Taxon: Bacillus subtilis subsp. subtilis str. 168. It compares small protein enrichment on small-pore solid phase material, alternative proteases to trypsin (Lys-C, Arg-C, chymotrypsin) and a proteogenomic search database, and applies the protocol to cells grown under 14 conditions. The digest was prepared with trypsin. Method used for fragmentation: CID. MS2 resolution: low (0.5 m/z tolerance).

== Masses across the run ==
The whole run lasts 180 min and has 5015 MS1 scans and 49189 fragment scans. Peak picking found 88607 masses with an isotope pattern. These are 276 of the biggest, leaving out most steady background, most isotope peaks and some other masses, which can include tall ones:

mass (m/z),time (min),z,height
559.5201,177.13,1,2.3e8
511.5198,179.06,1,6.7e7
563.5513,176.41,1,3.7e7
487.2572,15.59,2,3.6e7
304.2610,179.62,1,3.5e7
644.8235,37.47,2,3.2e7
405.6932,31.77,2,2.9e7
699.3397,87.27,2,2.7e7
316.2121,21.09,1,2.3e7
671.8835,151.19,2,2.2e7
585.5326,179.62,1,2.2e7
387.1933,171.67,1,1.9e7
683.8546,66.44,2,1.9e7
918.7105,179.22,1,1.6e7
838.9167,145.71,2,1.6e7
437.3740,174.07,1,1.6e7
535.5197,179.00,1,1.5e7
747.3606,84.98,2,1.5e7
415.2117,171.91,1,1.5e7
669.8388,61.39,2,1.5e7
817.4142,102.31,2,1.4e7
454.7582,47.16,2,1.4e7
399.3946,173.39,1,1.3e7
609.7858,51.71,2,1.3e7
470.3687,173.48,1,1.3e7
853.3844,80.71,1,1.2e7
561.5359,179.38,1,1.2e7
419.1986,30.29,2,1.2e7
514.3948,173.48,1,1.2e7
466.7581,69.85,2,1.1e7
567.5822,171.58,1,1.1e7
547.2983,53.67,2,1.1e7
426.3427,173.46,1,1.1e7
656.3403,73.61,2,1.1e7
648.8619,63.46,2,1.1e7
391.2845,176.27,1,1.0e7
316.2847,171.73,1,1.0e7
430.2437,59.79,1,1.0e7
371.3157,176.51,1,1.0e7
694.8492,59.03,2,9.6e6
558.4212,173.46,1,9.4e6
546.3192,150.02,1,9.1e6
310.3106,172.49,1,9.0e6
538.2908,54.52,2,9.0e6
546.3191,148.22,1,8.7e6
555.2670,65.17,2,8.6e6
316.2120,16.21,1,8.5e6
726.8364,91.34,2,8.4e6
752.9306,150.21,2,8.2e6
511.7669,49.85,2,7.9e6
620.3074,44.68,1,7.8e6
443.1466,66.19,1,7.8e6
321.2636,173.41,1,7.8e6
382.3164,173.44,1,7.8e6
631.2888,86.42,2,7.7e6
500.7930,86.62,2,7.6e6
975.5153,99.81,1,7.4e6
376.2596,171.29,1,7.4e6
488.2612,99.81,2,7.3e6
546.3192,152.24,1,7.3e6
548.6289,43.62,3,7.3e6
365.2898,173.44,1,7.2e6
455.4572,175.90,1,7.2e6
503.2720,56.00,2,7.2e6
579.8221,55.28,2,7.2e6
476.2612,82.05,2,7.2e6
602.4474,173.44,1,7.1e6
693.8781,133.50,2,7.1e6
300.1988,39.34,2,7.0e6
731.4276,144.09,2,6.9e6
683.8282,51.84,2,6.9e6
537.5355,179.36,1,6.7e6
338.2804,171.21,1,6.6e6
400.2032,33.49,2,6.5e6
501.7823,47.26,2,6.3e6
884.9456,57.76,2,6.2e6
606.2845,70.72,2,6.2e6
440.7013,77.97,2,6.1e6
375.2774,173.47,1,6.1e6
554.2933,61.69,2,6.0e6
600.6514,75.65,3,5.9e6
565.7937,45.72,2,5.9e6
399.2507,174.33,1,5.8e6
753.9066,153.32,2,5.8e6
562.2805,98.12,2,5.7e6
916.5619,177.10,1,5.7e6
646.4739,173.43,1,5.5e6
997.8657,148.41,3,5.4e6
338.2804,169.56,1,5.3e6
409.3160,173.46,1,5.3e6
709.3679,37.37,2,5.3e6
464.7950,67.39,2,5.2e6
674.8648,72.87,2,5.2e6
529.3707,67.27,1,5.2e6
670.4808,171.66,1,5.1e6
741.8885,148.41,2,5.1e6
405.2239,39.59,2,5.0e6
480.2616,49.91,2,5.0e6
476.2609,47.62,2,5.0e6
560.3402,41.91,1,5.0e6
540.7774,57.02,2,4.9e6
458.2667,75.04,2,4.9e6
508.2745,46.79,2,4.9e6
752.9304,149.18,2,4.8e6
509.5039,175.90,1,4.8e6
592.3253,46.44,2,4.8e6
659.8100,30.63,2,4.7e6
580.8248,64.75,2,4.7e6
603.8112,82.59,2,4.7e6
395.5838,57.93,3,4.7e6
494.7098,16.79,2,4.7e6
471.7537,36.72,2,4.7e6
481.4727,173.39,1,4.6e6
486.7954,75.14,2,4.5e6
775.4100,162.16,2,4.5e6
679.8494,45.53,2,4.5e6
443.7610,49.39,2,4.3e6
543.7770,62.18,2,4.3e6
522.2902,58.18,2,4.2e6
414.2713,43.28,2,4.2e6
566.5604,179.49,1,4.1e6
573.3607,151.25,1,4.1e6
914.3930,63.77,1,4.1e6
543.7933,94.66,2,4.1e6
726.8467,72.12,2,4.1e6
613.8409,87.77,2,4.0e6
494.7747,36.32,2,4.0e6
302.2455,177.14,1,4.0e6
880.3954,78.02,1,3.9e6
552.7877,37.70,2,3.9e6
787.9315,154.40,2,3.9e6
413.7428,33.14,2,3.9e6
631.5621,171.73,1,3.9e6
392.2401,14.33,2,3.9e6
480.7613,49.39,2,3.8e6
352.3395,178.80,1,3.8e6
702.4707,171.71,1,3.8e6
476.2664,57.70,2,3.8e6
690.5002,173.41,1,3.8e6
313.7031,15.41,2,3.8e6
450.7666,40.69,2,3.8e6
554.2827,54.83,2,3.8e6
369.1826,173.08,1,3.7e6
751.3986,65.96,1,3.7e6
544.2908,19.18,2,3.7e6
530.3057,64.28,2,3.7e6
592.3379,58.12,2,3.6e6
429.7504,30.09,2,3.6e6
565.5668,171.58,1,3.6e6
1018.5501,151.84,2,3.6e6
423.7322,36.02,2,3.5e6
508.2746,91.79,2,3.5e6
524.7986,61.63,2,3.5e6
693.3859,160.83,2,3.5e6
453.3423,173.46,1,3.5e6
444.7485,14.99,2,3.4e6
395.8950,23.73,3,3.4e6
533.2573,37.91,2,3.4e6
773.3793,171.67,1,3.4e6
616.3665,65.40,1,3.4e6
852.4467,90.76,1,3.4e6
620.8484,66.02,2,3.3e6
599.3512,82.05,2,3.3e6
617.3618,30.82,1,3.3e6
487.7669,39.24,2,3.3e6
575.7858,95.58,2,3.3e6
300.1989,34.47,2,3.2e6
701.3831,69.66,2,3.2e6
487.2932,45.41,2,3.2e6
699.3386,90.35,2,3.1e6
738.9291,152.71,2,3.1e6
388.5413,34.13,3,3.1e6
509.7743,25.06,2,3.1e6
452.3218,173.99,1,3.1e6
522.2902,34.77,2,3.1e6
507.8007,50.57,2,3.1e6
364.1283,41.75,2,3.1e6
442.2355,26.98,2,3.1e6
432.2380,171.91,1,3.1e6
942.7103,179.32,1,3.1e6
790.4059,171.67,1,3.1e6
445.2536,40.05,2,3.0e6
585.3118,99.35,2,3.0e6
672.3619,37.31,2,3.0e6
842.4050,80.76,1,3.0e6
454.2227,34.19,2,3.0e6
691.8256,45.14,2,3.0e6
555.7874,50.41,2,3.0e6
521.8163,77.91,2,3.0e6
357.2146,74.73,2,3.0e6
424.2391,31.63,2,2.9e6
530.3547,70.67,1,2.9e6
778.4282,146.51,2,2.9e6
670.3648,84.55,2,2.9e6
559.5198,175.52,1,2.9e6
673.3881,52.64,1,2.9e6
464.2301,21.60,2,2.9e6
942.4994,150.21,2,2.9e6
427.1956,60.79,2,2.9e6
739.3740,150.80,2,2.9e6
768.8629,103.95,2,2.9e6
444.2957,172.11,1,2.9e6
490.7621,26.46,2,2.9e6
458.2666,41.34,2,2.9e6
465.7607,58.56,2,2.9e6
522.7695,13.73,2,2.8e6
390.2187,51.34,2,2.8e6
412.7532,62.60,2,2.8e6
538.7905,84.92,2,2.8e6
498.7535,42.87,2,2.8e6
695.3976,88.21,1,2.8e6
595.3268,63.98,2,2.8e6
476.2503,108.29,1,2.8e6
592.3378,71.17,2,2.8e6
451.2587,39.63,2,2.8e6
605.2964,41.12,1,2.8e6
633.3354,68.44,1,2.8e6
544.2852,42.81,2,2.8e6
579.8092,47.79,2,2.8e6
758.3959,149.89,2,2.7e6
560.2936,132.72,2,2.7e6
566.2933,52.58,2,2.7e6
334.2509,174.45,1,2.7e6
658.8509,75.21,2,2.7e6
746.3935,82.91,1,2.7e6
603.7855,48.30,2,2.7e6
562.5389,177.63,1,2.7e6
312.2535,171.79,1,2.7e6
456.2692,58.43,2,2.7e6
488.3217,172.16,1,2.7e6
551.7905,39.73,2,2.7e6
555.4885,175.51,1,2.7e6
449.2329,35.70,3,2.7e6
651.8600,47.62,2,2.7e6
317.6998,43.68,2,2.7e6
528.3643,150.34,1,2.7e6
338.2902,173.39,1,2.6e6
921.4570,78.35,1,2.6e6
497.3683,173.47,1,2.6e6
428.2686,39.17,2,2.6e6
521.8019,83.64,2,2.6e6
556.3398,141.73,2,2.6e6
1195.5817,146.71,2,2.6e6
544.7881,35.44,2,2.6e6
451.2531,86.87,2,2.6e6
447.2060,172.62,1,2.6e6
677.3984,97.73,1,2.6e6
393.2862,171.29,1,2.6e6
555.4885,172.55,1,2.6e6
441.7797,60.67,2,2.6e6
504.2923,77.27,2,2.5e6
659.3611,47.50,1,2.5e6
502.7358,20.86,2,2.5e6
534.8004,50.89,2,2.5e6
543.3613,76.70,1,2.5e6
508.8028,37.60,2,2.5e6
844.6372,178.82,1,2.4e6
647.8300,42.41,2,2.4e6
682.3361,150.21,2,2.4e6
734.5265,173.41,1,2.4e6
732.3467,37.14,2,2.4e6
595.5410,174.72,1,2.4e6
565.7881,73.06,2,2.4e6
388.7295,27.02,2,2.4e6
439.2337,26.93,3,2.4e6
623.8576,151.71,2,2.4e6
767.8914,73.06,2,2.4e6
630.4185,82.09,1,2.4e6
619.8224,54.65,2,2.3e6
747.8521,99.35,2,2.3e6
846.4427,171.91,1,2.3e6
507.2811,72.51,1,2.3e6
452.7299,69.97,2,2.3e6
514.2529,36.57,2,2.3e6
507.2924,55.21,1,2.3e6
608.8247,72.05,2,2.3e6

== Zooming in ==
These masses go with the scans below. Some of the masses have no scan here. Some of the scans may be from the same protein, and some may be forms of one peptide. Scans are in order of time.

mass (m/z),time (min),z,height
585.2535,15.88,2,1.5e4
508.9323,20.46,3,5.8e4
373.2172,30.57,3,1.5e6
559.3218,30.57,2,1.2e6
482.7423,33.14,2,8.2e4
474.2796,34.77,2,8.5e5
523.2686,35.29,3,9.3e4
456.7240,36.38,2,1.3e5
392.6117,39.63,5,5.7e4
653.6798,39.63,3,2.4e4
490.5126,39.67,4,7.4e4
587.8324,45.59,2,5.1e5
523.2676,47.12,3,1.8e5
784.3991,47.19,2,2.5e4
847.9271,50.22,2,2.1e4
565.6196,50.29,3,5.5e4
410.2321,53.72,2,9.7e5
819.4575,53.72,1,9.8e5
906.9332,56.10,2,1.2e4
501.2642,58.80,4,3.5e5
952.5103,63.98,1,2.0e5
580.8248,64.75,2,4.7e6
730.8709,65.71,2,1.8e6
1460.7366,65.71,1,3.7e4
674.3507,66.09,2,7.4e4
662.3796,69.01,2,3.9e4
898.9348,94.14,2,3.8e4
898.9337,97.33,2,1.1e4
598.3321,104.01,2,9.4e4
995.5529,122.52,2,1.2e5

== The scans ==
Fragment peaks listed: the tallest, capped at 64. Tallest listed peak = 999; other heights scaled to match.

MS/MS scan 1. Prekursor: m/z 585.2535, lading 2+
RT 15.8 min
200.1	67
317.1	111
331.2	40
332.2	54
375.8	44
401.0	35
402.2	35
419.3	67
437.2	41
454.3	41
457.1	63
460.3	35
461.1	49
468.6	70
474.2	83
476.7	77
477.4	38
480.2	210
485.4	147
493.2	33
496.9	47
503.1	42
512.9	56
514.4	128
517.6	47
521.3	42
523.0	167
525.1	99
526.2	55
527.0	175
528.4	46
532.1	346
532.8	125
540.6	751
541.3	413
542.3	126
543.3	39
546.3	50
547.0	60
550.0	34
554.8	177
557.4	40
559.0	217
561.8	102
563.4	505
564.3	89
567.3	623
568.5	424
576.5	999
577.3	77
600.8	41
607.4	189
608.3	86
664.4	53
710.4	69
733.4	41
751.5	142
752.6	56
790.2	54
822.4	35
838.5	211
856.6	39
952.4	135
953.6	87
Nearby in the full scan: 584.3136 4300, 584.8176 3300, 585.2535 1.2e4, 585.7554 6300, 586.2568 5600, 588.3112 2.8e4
Peak assignments:
mz,ion
576.5,precursor-H2O++
563.4,y6
838.5,b7
607.4,b4
751.5,b6
952.4,b8
564.3,y6 isotope
953.6,b8 isotope
608.3,b4 isotope
710.4,y7
200.1,y2-H2O
419.3,y4
752.6,b6 isotope
332.2,y3
664.4,b5
546.3,y6-NH3
733.4,b6-H2O
331.2,b2
402.2,y4-NH3
460.3,b3
822.4,y8-NH3
Likeliest peptide: (carb)-MREFGSSNQA (strong)
Source protein: Probable fructose-bisphosphate aldolase (fbaA, P13243)

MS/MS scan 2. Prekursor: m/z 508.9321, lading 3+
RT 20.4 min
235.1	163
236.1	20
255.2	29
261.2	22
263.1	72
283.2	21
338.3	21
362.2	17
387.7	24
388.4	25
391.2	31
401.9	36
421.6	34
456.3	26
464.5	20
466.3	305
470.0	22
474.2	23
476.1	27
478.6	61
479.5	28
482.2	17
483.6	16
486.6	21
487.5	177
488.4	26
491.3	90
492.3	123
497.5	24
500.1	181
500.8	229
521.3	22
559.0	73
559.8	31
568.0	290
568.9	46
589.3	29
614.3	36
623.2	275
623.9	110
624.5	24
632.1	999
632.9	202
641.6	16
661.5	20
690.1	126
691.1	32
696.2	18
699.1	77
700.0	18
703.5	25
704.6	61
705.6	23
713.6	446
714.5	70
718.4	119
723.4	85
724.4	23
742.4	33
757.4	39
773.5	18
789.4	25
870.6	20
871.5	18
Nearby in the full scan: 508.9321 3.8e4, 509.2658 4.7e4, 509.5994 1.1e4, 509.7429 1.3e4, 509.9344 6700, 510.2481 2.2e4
Peak assignments:
mz,ion
632.1,y11++
713.6,y12++
568.0,y10++
235.1,a2
690.1,b12++
723.4,y6
263.1,b2
401.9,b7++
391.2,b3
703.5,b6
724.4,y6 isotope
521.3,y4
Likeliest peptide: VYQGRVVSDKMDK (very strong)
Source protein: Small ribosomal subunit protein uS17 (rpsQ, P12874)

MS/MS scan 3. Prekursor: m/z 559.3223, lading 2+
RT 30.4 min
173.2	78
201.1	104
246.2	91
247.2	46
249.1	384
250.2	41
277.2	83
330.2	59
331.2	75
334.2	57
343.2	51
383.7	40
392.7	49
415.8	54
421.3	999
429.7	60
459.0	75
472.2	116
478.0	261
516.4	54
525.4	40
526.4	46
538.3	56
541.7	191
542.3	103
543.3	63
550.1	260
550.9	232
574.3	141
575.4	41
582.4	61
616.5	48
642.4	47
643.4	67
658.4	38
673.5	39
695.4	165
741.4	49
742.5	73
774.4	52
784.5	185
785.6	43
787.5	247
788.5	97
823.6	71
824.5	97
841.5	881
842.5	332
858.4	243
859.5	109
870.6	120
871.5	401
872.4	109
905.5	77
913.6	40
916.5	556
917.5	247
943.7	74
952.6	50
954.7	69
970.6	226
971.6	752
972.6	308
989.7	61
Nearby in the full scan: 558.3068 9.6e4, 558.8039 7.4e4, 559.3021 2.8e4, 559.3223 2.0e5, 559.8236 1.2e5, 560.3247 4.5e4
Peak assignments:
mz,ion
421.3,y8++
841.5,y8
971.6,b9
249.1,a2
842.5,y8 isotope
972.6,b9 isotope
478.0,y9++
787.5,b7
858.4,b8
784.5,y7
859.5,b8 isotope
788.5,b7 isotope
824.5,y8-NH3
277.2,b2
331.2,y3
334.2,b3
392.7,y7++
616.5,y5
785.6,y7 isotope
658.4,b6
Likeliest peptide: YLGPAREAIK (very strong)
Source protein: Probable fructose-bisphosphate aldolase (fbaA, P13243)

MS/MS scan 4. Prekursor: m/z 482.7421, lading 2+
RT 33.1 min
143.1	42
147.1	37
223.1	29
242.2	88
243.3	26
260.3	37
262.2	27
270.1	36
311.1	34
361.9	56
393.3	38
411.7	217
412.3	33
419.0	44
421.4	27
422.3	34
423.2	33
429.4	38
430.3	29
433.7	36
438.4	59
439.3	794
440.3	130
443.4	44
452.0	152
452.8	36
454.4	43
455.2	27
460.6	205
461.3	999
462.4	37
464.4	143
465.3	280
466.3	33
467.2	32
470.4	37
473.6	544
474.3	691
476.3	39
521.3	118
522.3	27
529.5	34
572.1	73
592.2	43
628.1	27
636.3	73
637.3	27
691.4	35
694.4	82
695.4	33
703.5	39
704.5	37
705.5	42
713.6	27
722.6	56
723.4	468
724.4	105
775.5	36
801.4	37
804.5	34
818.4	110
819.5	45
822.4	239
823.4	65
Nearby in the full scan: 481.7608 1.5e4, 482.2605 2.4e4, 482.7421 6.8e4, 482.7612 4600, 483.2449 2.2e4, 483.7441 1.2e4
Against scan 2, this peptide measures about 560.30 Da lighter. Recurring here: scan 2's y4 and y6. Moved by the same mass: that scan's b6 to 143.1 (b1 here).
Peak assignments:
mz,ion
473.6,precursor-H2O++
723.4,y6
822.4,y7
411.7,y7++
521.3,y4
818.4,b7
724.4,y6 isotope
242.2,b2
636.3,y5
823.4,y7 isotope
819.5,b7 isotope
143.1,b1
703.5,b6
393.3,y3
801.4,b7-NH3
147.1,y1
637.3,y5 isotope
522.3,y4 isotope
262.2,y2
Likeliest peptide: (carb)-VVSDKMDK (moderate)
Source protein: Small ribosomal subunit protein uS17 (rpsQ, P12874), if the peptide is right

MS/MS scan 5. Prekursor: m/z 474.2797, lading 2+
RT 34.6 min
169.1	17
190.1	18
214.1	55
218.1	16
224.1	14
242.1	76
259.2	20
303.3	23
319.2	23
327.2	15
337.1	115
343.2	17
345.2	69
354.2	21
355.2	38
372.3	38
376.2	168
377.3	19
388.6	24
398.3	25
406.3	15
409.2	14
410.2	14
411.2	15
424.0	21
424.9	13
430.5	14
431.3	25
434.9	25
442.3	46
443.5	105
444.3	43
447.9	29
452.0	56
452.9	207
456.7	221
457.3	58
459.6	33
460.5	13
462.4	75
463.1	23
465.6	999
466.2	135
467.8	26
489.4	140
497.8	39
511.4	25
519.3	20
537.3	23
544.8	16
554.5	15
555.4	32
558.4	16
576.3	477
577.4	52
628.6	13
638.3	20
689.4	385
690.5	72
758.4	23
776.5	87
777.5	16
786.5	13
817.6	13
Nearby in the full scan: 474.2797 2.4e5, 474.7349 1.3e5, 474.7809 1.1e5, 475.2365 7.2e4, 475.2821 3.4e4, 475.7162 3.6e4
Peak assignments:
mz,ion
465.6,precursor-H2O++
576.3,y6
689.4,y7
376.2,y4
489.4,y5
466.2,precursor-NH3++
776.5,y8
242.1,b2-NH3
690.5,y7 isotope
345.2,y7++
577.4,y6 isotope
442.3,b4-NH3
355.2,b3-NH3
372.3,b3
555.4,b5-NH3
319.2,y3
758.4,y8-H2O
354.2,b3-H2O
259.2,b2
377.3,y4 isotope
777.5,y8 isotope
Likeliest peptide: (carb)-KSISLGTAK (weak); else K(carb)SISLGTAK (very weak)
The doubt is over which residue is modified.
Source protein: Probable fructose-bisphosphate aldolase (fbaA, P13243)

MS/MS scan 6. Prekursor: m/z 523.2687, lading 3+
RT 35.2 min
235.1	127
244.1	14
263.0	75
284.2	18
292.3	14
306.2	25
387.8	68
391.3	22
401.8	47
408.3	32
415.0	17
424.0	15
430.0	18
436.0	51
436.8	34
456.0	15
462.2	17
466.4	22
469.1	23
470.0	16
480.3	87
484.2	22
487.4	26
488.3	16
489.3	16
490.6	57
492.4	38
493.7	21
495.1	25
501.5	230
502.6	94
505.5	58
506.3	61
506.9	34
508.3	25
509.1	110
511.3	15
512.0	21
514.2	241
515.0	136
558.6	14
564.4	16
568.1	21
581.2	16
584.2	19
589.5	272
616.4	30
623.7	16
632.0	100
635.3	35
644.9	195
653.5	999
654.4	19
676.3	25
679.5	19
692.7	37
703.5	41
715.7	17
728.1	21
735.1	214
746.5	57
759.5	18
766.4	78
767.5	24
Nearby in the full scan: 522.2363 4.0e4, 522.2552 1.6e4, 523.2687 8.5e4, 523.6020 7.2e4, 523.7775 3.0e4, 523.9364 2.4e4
Peak assignments:
mz,ion
653.5,y11++
589.5,y10++
735.1,y12++
235.1,a2
766.4,y6
401.8,b7++
703.5,b6
767.5,y6 isotope
391.3,b3
Likeliest peptide: VYQGRVVSDK(carb)MDK (weak); else VYQGRVVSDKMDK(carb) (very weak)
The doubt is over which residue is modified.
Source protein: Small ribosomal subunit protein uS17 (rpsQ, P12874), if the peptide is right

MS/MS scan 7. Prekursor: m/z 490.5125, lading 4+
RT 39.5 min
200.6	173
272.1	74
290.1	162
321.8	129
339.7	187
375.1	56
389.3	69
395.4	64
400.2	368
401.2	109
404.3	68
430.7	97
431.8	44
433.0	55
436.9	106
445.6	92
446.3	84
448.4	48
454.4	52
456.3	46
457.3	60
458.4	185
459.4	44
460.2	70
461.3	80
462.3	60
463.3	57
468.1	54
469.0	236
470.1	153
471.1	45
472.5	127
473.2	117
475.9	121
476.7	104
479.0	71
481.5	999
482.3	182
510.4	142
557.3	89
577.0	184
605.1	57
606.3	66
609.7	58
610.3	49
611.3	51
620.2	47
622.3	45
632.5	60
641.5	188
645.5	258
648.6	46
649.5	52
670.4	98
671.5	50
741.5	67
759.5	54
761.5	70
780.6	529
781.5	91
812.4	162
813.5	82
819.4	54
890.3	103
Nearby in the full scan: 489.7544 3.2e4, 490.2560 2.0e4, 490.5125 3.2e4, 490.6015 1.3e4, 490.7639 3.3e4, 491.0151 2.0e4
Peak assignments:
mz,ion
780.6,b14++
400.2,y3
645.5,y11++
641.5,b12++
339.7,y5++
577.0,b11++
200.6,y3++
812.4,b8
510.4,y8++ or b10-H2O++
401.2,y3 isotope
670.4,b6
430.7,y11+++
557.3,b5
813.5,b8 isotope
741.5,b7
609.7,y10++
671.5,b6 isotope
456.3,b4
Likeliest peptide: AVRETLAAKPDEYDPRK (very strong)
Source protein: Probable fructose-bisphosphate aldolase (fbaA, P13243)

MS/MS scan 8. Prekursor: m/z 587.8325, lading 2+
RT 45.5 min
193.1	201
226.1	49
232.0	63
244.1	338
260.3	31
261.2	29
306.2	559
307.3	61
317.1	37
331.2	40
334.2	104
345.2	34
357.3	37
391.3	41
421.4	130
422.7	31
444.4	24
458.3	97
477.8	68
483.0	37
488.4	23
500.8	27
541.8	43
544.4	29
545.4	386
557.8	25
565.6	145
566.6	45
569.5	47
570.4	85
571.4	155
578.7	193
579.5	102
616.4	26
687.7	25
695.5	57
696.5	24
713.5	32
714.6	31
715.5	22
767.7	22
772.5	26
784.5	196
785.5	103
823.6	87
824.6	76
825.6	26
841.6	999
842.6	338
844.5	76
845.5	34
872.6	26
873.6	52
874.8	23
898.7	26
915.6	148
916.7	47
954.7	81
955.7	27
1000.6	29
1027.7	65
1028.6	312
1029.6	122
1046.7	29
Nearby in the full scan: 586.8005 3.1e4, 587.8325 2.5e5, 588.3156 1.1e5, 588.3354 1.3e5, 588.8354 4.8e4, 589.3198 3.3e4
Compared with scan 3, the neutral mass is about 57.02 Da heavier. Shared peaks include that scan's y3, y5, y7, y8 and y8++. Moved by the same mass: that scan's b2 to 334.2, b3 to 391.3, b7 to 844.5, b8 to 915.6, b9 to 1028.6.
Peak assignments:
mz,ion
841.6,y8
306.2,a2
842.6,y8 isotope
1028.6,b9
193.1,a1
784.5,y7
578.7,precursor-H2O++
915.6,b8
421.4,y8++
1029.6,b9 isotope
334.2,b2
785.5,y7 isotope
458.3,b8++
823.6,y8-H2O
954.7,y9
844.5,b7
916.7,b8 isotope
391.3,b3
331.2,y3
845.5,b7 isotope
260.3,y2
1000.6,a9
955.7,y9 isotope
616.4,y5
488.4,b4
Likeliest peptide: (cam)-YLGPAREAIK (moderate)
Source protein: Probable fructose-bisphosphate aldolase (fbaA, P13243), if the peptide is right

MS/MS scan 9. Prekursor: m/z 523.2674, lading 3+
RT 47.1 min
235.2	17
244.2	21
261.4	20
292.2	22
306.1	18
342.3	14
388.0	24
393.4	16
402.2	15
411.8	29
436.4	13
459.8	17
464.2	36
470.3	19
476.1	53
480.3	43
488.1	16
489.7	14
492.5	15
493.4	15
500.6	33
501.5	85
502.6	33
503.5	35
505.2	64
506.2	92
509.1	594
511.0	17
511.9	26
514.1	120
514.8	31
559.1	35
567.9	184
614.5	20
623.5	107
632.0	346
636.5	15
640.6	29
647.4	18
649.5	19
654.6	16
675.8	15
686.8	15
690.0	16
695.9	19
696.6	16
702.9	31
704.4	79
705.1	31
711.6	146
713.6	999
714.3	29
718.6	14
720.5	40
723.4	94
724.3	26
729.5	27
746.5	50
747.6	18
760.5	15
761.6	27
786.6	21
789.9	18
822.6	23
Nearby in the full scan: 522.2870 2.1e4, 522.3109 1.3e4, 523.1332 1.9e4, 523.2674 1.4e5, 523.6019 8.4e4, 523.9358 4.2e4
Relative to scan 2, this peptide measures about 43.01 Da heavier. Shared peaks include that scan's y6, y10++, y11++ and y12++. Shifted by that mass, divided by the ion's charge: that scan's b6 to 746.5, b12++ to 711.6.
Peak assignments:
mz,ion
713.6,y12++
632.0,y11++
567.9,y10++
711.6,b12++
723.4,y6
746.5,b6
411.8,y7++
724.3,y6 isotope
822.6,y7
244.2,y2-H2O
747.6,b6 isotope
Likeliest peptide: (carb)-VYQGRVVSDKMDK (strong)
Source protein: Small ribosomal subunit protein uS17 (rpsQ, P12874)

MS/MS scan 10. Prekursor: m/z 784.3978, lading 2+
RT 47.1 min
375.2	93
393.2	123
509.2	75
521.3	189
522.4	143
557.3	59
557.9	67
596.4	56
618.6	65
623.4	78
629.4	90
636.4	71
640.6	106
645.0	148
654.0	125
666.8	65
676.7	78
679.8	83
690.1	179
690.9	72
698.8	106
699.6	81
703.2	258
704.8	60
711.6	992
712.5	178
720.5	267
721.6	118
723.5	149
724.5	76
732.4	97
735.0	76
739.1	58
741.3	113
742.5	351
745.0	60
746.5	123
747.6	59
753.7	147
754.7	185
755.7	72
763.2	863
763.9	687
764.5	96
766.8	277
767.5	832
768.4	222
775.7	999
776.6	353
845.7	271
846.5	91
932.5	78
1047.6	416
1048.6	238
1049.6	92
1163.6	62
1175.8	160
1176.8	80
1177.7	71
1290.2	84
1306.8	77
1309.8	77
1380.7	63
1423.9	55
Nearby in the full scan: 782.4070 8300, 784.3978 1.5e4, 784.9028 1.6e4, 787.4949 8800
Peak assignments: nothing assigned
Likeliest peptide: none found

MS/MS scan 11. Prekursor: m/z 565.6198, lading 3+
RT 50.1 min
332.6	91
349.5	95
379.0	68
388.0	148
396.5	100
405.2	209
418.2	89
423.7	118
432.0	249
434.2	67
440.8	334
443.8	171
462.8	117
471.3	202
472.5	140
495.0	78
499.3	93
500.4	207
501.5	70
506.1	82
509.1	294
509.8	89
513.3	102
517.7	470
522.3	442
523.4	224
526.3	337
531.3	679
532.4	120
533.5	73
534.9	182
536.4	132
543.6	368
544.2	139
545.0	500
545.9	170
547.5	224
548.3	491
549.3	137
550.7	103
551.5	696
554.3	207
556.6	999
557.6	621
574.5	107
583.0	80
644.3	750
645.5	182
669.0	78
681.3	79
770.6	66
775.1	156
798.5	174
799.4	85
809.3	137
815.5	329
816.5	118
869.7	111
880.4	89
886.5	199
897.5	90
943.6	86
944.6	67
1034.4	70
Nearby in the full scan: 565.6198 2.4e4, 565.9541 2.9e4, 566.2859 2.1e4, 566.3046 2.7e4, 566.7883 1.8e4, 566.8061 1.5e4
Peak assignments:
mz,ion
644.3,y6
531.3,y5
526.3,b9++
440.8,b8++
815.5,y7
405.2,b7++
886.5,y8
645.5,y6 isotope
443.8,y8++
775.1,b14++
809.3,b7
532.4,y5 isotope
816.5,y7 isotope
513.3,y5-H2O
880.4,b8
583.0,b10++
681.3,b6
669.0,b12++
1034.4,b9-NH3
Likeliest peptide: AHDENNQAK(carb)IGDIVK (strong)
Source protein: Small ribosomal subunit protein uS17 (rpsQ, P12874)

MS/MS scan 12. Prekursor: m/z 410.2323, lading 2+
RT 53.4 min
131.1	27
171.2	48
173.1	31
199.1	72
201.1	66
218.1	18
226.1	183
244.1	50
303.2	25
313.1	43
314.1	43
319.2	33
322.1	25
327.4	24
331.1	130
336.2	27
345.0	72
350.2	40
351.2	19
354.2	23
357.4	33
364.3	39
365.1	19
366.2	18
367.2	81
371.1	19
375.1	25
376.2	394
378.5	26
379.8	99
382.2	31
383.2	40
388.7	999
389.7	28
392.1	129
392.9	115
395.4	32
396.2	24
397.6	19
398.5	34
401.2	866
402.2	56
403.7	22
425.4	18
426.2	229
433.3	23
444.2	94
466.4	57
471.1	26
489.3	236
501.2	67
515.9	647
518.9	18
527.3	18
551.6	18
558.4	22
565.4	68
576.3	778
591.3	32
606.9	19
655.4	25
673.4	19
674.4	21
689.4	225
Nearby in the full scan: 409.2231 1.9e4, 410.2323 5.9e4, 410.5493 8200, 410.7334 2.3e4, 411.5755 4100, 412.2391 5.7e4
Peak assignments:
mz,ion
401.2,precursor-H2O++
576.3,y6
376.2,y4
489.3,y5
426.2,b4-H2O
689.4,y7
226.1,b2-H2O
331.1,b3
444.2,b4
501.2,b5
201.1,y2-NH3
244.1,b2
313.1,b3-H2O
319.2,y3
131.1,b1
303.2,a3
218.1,y2
Likeliest peptide: (carb)-SISLGTAK (strong)
Source protein: Probable fructose-bisphosphate aldolase (fbaA, P13243)

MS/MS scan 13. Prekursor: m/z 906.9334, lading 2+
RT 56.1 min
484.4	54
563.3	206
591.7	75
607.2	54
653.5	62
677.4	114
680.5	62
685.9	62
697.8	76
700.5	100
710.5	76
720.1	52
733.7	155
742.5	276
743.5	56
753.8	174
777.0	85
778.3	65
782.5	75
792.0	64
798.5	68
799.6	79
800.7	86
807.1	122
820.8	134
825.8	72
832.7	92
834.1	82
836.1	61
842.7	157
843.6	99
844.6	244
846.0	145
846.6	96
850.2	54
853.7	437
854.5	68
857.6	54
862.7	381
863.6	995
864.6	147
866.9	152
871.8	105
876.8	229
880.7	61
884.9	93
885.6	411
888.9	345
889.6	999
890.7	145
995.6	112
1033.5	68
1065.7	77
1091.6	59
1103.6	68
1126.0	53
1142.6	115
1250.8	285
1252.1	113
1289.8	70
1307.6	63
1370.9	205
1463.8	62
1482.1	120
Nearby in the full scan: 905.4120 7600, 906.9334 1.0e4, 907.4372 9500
Peak assignments: nothing assigned
Likeliest peptide: no confident match

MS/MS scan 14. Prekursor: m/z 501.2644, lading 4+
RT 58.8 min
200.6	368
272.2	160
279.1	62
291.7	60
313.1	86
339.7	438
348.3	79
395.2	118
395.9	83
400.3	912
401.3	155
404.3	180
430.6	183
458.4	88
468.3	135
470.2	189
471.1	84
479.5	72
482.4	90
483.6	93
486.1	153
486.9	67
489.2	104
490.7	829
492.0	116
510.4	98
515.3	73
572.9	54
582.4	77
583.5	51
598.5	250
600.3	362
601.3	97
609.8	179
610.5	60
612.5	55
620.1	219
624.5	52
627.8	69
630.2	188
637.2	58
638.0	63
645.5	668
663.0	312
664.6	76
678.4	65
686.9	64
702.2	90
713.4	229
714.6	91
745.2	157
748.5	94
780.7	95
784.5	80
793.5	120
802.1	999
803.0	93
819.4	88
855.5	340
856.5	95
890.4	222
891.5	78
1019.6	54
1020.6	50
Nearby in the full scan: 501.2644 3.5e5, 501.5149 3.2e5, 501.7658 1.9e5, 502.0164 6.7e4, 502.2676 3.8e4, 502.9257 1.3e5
Relative to scan 7, this peptide measures about 43.01 Da heavier. Recurring here: that scan's y3, y3++, y5++, y10++ and y11++. Moved by the same mass, divided by the ion's charge: that scan's b5 to 600.3, b6 to 713.4, b7 to 784.5, b8 to 855.5, b11++ to 598.5.
Peak assignments:
mz,ion
802.1,b14++
400.3,y3
645.5,y11++
339.7,y5++
200.6,y3++
600.3,b5
855.5,b8
663.0,b12++
598.5,b11++
713.4,b6
630.2,y16+++
404.3,y6++
609.8,y10++
401.3,y3 isotope
510.4,y8++
601.3,b5 isotope
856.5,b8 isotope
714.6,b6 isotope
702.2,y12++
784.5,b7
582.4,b5-H2O
515.3,y4
678.4,y5
1019.6,y8
Likeliest peptide: (carb)-AVRETLAAKPDEYDPRK (strong)
Source protein: Probable fructose-bisphosphate aldolase (fbaA, P13243)

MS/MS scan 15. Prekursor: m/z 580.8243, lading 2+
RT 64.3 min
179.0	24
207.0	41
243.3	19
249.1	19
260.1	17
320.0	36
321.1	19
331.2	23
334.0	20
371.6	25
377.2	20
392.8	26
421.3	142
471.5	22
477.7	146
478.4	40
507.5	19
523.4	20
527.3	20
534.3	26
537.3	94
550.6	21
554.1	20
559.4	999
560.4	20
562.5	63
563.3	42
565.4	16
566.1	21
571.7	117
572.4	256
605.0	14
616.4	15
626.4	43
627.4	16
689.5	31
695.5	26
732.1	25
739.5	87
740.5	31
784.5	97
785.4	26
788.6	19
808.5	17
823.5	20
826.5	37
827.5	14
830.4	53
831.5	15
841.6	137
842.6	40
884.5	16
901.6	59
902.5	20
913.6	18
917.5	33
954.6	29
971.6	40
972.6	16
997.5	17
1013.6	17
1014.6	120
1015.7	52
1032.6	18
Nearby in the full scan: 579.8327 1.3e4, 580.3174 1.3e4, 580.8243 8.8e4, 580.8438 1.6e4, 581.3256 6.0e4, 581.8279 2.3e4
Against scan 3, this peptide measures about 43.00 Da heavier. The peaks in common include scan 3's y3, y7, y7++, y8, y8++ and y9++. Moved by the same mass: scan 3's b2 to 320.0, b7 to 830.4, b8 to 901.6, b9 to 1014.6.
Peak assignments:
mz,ion
477.7,y9++
421.3,y8++
841.6,y8
1014.6,b9
571.7,precursor-H2O++
784.5,y7
901.6,b8
830.4,b7
1015.7,b9 isotope
207.0,b1
842.6,y8 isotope
320.0,b2
954.6,y9
785.4,y7 isotope
392.8,y7++
331.2,y3
527.3,b5-H2O
902.5,b8 isotope
831.5,b7 isotope
Likeliest peptide: (carb)-YLGPAREAIK (strong)
Source protein: Probable fructose-bisphosphate aldolase (fbaA, P13243)

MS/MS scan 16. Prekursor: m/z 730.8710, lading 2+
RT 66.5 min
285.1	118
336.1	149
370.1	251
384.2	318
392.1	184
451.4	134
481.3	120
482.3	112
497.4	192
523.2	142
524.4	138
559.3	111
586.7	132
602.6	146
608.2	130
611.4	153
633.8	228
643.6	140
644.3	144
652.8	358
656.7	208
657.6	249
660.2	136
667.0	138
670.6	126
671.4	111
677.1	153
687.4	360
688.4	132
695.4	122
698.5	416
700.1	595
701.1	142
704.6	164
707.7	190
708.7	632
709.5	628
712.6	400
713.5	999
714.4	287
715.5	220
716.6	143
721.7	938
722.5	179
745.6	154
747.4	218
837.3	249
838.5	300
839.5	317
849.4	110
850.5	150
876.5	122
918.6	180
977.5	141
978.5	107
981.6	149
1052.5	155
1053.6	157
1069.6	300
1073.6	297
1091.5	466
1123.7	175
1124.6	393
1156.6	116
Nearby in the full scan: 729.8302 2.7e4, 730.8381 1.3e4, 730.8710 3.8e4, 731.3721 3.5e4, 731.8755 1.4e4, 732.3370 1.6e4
Peak assignments:
mz,ion
721.7,precursor-H2O++
1091.5,y10
652.8,y12++
1069.6,b9
1073.6,y10-H2O
370.1,b3
747.4,y7
1052.5,b9-NH3
977.5,y9
876.5,y8
1156.6,b10
978.5,y9 isotope
Likeliest peptide: (carb)-INVNTENQISSAK (strong)
Source protein: Probable fructose-bisphosphate aldolase (fbaA, P13243)

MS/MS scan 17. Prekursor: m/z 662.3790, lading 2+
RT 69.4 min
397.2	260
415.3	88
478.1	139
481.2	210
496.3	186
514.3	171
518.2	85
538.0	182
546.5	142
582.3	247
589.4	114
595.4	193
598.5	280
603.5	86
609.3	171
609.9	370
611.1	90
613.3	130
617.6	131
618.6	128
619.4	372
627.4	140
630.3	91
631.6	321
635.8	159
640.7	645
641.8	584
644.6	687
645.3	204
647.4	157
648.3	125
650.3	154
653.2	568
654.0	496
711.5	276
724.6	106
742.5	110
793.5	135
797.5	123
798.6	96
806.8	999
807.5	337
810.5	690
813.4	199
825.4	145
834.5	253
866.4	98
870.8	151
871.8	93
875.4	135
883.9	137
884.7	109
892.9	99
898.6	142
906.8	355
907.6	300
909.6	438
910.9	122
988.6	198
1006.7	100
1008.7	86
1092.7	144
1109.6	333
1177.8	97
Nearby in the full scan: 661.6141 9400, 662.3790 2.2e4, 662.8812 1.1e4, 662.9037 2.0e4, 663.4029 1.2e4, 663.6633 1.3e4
Peak assignments:
mz,ion
810.5,y6
653.2,precursor-H2O++
909.6,y7
1109.6,y9
711.5,y5
397.2,b4-H2O
582.3,y4
481.2,y3
988.6,b9-H2O
595.4,b6-H2O
496.3,b5-H2O
514.3,b5
742.5,b7
415.3,b4
1008.7,y8
Likeliest peptide: TITVVVETYK(carb)K (strong)
Source protein: Small ribosomal subunit protein uS17 (rpsQ, P12874)

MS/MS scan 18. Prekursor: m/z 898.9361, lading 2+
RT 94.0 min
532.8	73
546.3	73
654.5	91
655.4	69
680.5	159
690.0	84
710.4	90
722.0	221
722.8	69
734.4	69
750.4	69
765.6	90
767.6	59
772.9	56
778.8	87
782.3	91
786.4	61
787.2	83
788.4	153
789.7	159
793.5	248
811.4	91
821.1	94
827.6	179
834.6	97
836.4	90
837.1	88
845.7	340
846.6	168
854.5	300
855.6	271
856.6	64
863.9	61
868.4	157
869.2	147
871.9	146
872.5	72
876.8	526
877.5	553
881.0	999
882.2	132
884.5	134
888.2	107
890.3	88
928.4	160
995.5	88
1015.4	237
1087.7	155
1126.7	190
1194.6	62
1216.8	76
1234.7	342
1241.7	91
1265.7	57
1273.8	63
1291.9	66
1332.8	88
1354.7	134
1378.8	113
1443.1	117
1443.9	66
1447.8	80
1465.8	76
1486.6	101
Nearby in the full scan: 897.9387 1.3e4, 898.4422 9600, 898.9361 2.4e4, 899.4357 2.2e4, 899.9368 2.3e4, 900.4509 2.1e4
Compared with scan 1, this peptide measures about 627.37 Da heavier. Recurring here: that scan's y7. Moved by the same mass: that scan's b3 to 1087.7 (b9 here), b4 to 1234.7 (b10 here), b5 to 1291.9 (b11 here), b6 to 1378.8 (b12 here), b7 to 1465.8 (b13 here).
Peak assignments:
mz,ion
1234.7,b10
845.7,b15-H2O++
854.5,b15++
1126.7,y10
1087.7,b9
1354.7,y12
1378.8,b12
834.6,y15++
654.5,b6-NH3
710.4,y7
995.5,y9
890.3,precursor-H2O++
1447.8,b13-H2O
1465.8,b13
1216.8,b10-H2O
546.3,y6-NH3
734.4,y13++
1291.9,b11
1273.8,b11-H2O
Likeliest peptide: ETVIGK(carb)MREFGSSNQA (strong)
Source protein: Probable fructose-bisphosphate aldolase (fbaA, P13243)

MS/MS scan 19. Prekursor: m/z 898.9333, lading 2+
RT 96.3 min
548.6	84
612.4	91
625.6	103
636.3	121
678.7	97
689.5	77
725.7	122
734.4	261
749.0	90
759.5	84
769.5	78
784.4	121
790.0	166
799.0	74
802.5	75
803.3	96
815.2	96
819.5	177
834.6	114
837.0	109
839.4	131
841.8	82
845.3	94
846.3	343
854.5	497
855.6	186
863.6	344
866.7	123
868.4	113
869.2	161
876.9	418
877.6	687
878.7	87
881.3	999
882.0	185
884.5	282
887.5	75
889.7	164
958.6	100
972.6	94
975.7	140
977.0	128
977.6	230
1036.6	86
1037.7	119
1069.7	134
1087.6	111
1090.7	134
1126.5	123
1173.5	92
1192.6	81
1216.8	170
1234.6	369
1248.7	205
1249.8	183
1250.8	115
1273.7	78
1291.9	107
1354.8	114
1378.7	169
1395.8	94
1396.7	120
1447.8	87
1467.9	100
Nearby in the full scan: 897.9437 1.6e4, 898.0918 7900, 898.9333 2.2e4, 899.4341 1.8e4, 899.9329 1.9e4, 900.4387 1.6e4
Same precursor as scan 18, but 2 min later. Recurring here: scan 18's b9, b10, b12, b15++, y10, y12, y13++ and y15++.
Peak assignments:
mz,ion
854.5,b15++
1234.6,b10
734.4,y13++
1378.7,b12
1069.7,b9-H2O
839.4,y8
1126.5,y10
784.4,b7-H2O
834.6,y15++
1354.8,y12
1087.6,b9
958.6,b8
1467.9,y13
1447.8,b13-H2O
1273.7,b11-H2O
802.5,b7
Likeliest peptide: ETVIGK(carb)MREFGSSNQA (strong)
Source protein: Probable fructose-bisphosphate aldolase (fbaA, P13243)

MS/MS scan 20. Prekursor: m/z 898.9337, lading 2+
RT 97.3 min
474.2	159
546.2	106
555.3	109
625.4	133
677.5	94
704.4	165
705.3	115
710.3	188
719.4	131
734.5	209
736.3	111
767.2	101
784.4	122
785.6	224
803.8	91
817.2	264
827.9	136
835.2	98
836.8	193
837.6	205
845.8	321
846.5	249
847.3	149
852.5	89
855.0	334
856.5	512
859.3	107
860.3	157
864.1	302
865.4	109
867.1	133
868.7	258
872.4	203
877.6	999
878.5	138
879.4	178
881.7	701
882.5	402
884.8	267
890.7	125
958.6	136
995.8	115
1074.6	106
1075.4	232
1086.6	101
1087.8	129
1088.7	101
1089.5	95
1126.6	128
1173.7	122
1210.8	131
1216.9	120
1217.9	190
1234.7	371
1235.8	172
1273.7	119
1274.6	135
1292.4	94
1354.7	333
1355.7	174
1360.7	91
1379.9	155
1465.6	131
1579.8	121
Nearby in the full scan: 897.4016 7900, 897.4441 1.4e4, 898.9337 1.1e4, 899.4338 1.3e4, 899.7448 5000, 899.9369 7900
Peak assignments: nothing assigned
Likeliest peptide: unassigned

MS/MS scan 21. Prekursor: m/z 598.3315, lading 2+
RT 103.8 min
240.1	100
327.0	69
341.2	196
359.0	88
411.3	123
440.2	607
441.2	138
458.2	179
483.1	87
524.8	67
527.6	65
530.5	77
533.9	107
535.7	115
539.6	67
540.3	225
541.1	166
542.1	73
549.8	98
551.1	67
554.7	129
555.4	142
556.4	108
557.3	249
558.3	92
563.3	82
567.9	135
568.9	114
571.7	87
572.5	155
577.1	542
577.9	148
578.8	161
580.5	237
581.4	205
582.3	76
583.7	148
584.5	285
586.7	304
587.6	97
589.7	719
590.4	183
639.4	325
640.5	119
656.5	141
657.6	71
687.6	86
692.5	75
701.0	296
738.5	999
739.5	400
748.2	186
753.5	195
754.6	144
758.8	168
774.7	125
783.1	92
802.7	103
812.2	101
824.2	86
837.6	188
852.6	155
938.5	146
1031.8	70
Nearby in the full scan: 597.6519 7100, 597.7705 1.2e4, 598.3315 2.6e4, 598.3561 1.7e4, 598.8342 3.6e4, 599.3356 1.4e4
Peak assignments:
mz,ion
738.5,y6
589.7,precursor-H2O++
440.2,b4-H2O
739.5,y6 isotope
639.4,y5
557.3,b5
540.3,y4
341.2,b3-H2O
837.6,y7
458.2,b4
938.5,y8
656.5,b6
441.2,b4-H2O isotope
411.3,y3
640.5,y5 isotope
240.1,b2-H2O
558.3,b5 isotope
657.6,b6 isotope
Likeliest peptide: (carb)-TITVVVETYK (strong)
Source protein: Small ribosomal subunit protein uS17 (rpsQ, P12874)

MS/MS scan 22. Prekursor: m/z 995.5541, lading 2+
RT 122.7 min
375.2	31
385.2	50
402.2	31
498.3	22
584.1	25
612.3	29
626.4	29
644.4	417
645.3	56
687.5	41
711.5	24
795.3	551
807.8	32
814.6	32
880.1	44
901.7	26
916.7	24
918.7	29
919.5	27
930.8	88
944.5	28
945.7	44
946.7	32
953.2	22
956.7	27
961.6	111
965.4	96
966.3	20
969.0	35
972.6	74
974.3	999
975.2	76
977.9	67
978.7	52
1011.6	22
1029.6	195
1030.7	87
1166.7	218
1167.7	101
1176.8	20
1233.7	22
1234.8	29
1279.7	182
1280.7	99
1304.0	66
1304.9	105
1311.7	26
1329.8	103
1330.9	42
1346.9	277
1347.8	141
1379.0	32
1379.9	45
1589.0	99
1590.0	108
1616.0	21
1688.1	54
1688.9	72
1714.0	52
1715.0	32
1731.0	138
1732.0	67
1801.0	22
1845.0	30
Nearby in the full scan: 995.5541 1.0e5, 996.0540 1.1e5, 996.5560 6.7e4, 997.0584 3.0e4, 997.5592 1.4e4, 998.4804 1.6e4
Peak assignments:
mz,ion
795.3,y16++
644.4,y6
1346.9,b14
1166.7,y12
1029.6,y11
1279.7,y13
1347.8,b14 isotope
1731.0,b18
961.6,b9
1590.0,y16 isotope
1167.7,y12 isotope
1589.0,y16
1280.7,y13 isotope
930.8,y19++
1030.7,y11 isotope
972.6,y10
1732.0,b18 isotope
645.3,y6 isotope
880.1,y18++
814.6,y8
375.2,y3
402.2,b4
626.4,y6-H2O
612.3,b6
711.5,b7
1011.6,y11-H2O
1233.7,b13
1616.0,b17
1176.8,b12
Likeliest peptide: (carb)-STGLPLVLHGGTGIPTADIK (moderate)
Source protein: Probable fructose-bisphosphate aldolase (fbaA, P13243), if the peptide is right

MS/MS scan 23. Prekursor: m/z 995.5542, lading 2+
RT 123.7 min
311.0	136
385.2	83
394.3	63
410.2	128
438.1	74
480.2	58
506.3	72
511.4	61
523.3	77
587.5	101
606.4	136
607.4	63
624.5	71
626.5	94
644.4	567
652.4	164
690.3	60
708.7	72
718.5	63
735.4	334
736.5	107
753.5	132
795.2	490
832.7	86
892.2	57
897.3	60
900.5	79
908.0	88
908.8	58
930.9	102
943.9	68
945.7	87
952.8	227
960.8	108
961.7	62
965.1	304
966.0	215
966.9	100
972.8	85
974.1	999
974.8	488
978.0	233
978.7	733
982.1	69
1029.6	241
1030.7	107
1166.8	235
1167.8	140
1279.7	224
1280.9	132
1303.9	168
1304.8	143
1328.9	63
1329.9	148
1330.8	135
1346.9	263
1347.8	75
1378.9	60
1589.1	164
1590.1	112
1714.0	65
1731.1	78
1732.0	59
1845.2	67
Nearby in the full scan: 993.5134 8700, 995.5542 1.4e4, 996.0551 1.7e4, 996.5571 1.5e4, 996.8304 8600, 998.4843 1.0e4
Peak assignments:
mz,ion
644.4,y6
795.2,y16++
1346.9,b14
1029.6,y11
1166.8,y12
1279.7,y13
1589.1,y16
1167.8,y12 isotope
1590.1,y16 isotope
1030.7,y11 isotope
930.9,y19++
626.5,y6-H2O
972.8,y10
1731.1,b18
1347.8,b14 isotope
506.3,y11-H2O++
943.9,b9-H2O
1714.0,b18-NH3
1328.9,b14-H2O
1378.9,y14
690.3,y14++
1732.0,b18 isotope
Likeliest peptide: (carb)-STGLPLVLHGGTGIPTADIK (very weak)
Source protein: Probable fructose-bisphosphate aldolase (fbaA, P13243), if the peptide is right

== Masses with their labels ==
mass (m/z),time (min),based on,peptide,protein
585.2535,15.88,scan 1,(carb)-MREFGSSNQA,fbaA
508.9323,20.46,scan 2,VYQGRVVSDKMDK,rpsQ
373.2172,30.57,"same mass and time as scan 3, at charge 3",YLGPAREAIK,fbaA
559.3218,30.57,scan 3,YLGPAREAIK,fbaA
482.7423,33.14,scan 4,(carb)-VVSDKMDK (uncertain),"rpsQ, if the peptide is right"
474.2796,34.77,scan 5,(carb)-KSISLGTAK (site uncertain),fbaA
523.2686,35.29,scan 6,VYQGRVVSDK(carb)MDK (only a guess),"rpsQ, if the peptide is right"
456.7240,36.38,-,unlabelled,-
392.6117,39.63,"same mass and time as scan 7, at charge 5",AVRETLAAKPDEYDPRK,fbaA
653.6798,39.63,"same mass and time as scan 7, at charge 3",AVRETLAAKPDEYDPRK,fbaA
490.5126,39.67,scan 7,AVRETLAAKPDEYDPRK,fbaA
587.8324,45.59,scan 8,(cam)-YLGPAREAIK (uncertain),"fbaA, if the peptide is right"
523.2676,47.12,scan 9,(carb)-VYQGRVVSDKMDK,rpsQ
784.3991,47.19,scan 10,unlabelled,-
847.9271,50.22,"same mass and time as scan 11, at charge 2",AHDENNQAK(carb)IGDIVK,rpsQ
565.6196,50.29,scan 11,AHDENNQAK(carb)IGDIVK,rpsQ
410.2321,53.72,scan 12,(carb)-SISLGTAK,fbaA
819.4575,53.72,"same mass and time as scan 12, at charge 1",(carb)-SISLGTAK,fbaA
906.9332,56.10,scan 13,unlabelled,-
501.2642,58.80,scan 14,(carb)-AVRETLAAKPDEYDPRK,fbaA
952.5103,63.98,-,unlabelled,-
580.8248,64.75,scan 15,(carb)-YLGPAREAIK,fbaA
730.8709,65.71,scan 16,(carb)-INVNTENQISSAK,fbaA
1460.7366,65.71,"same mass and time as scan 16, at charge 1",(carb)-INVNTENQISSAK,fbaA
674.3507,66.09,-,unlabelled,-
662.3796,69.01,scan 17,TITVVVETYK(carb)K,rpsQ
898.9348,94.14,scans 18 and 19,ETVIGK(carb)MREFGSSNQA,fbaA
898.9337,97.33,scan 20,unlabelled,-
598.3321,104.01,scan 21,(carb)-TITVVVETYK,rpsQ
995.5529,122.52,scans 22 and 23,(carb)-STGLPLVLHGGTGIPTADIK (uncertain),"fbaA, if the peptide is right"

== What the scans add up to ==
- Scans 1, 3, 5, 7, 12, 14, 15, 16, 18 and 19: 7 peptides of Probable fructose-bisphosphate aldolase (fbaA, P13243). These scans cover residues 221-285 of its 285 residues. Scans 8, 22 and 23 may belong here too.
- Scans 2, 9, 11, 17 and 21: 4 peptides of Small ribosomal subunit protein uS17 (rpsQ, P12874). These scans cover residues 9-32 and 48-62 of its 87 residues. Scans 4 and 6 may belong here too.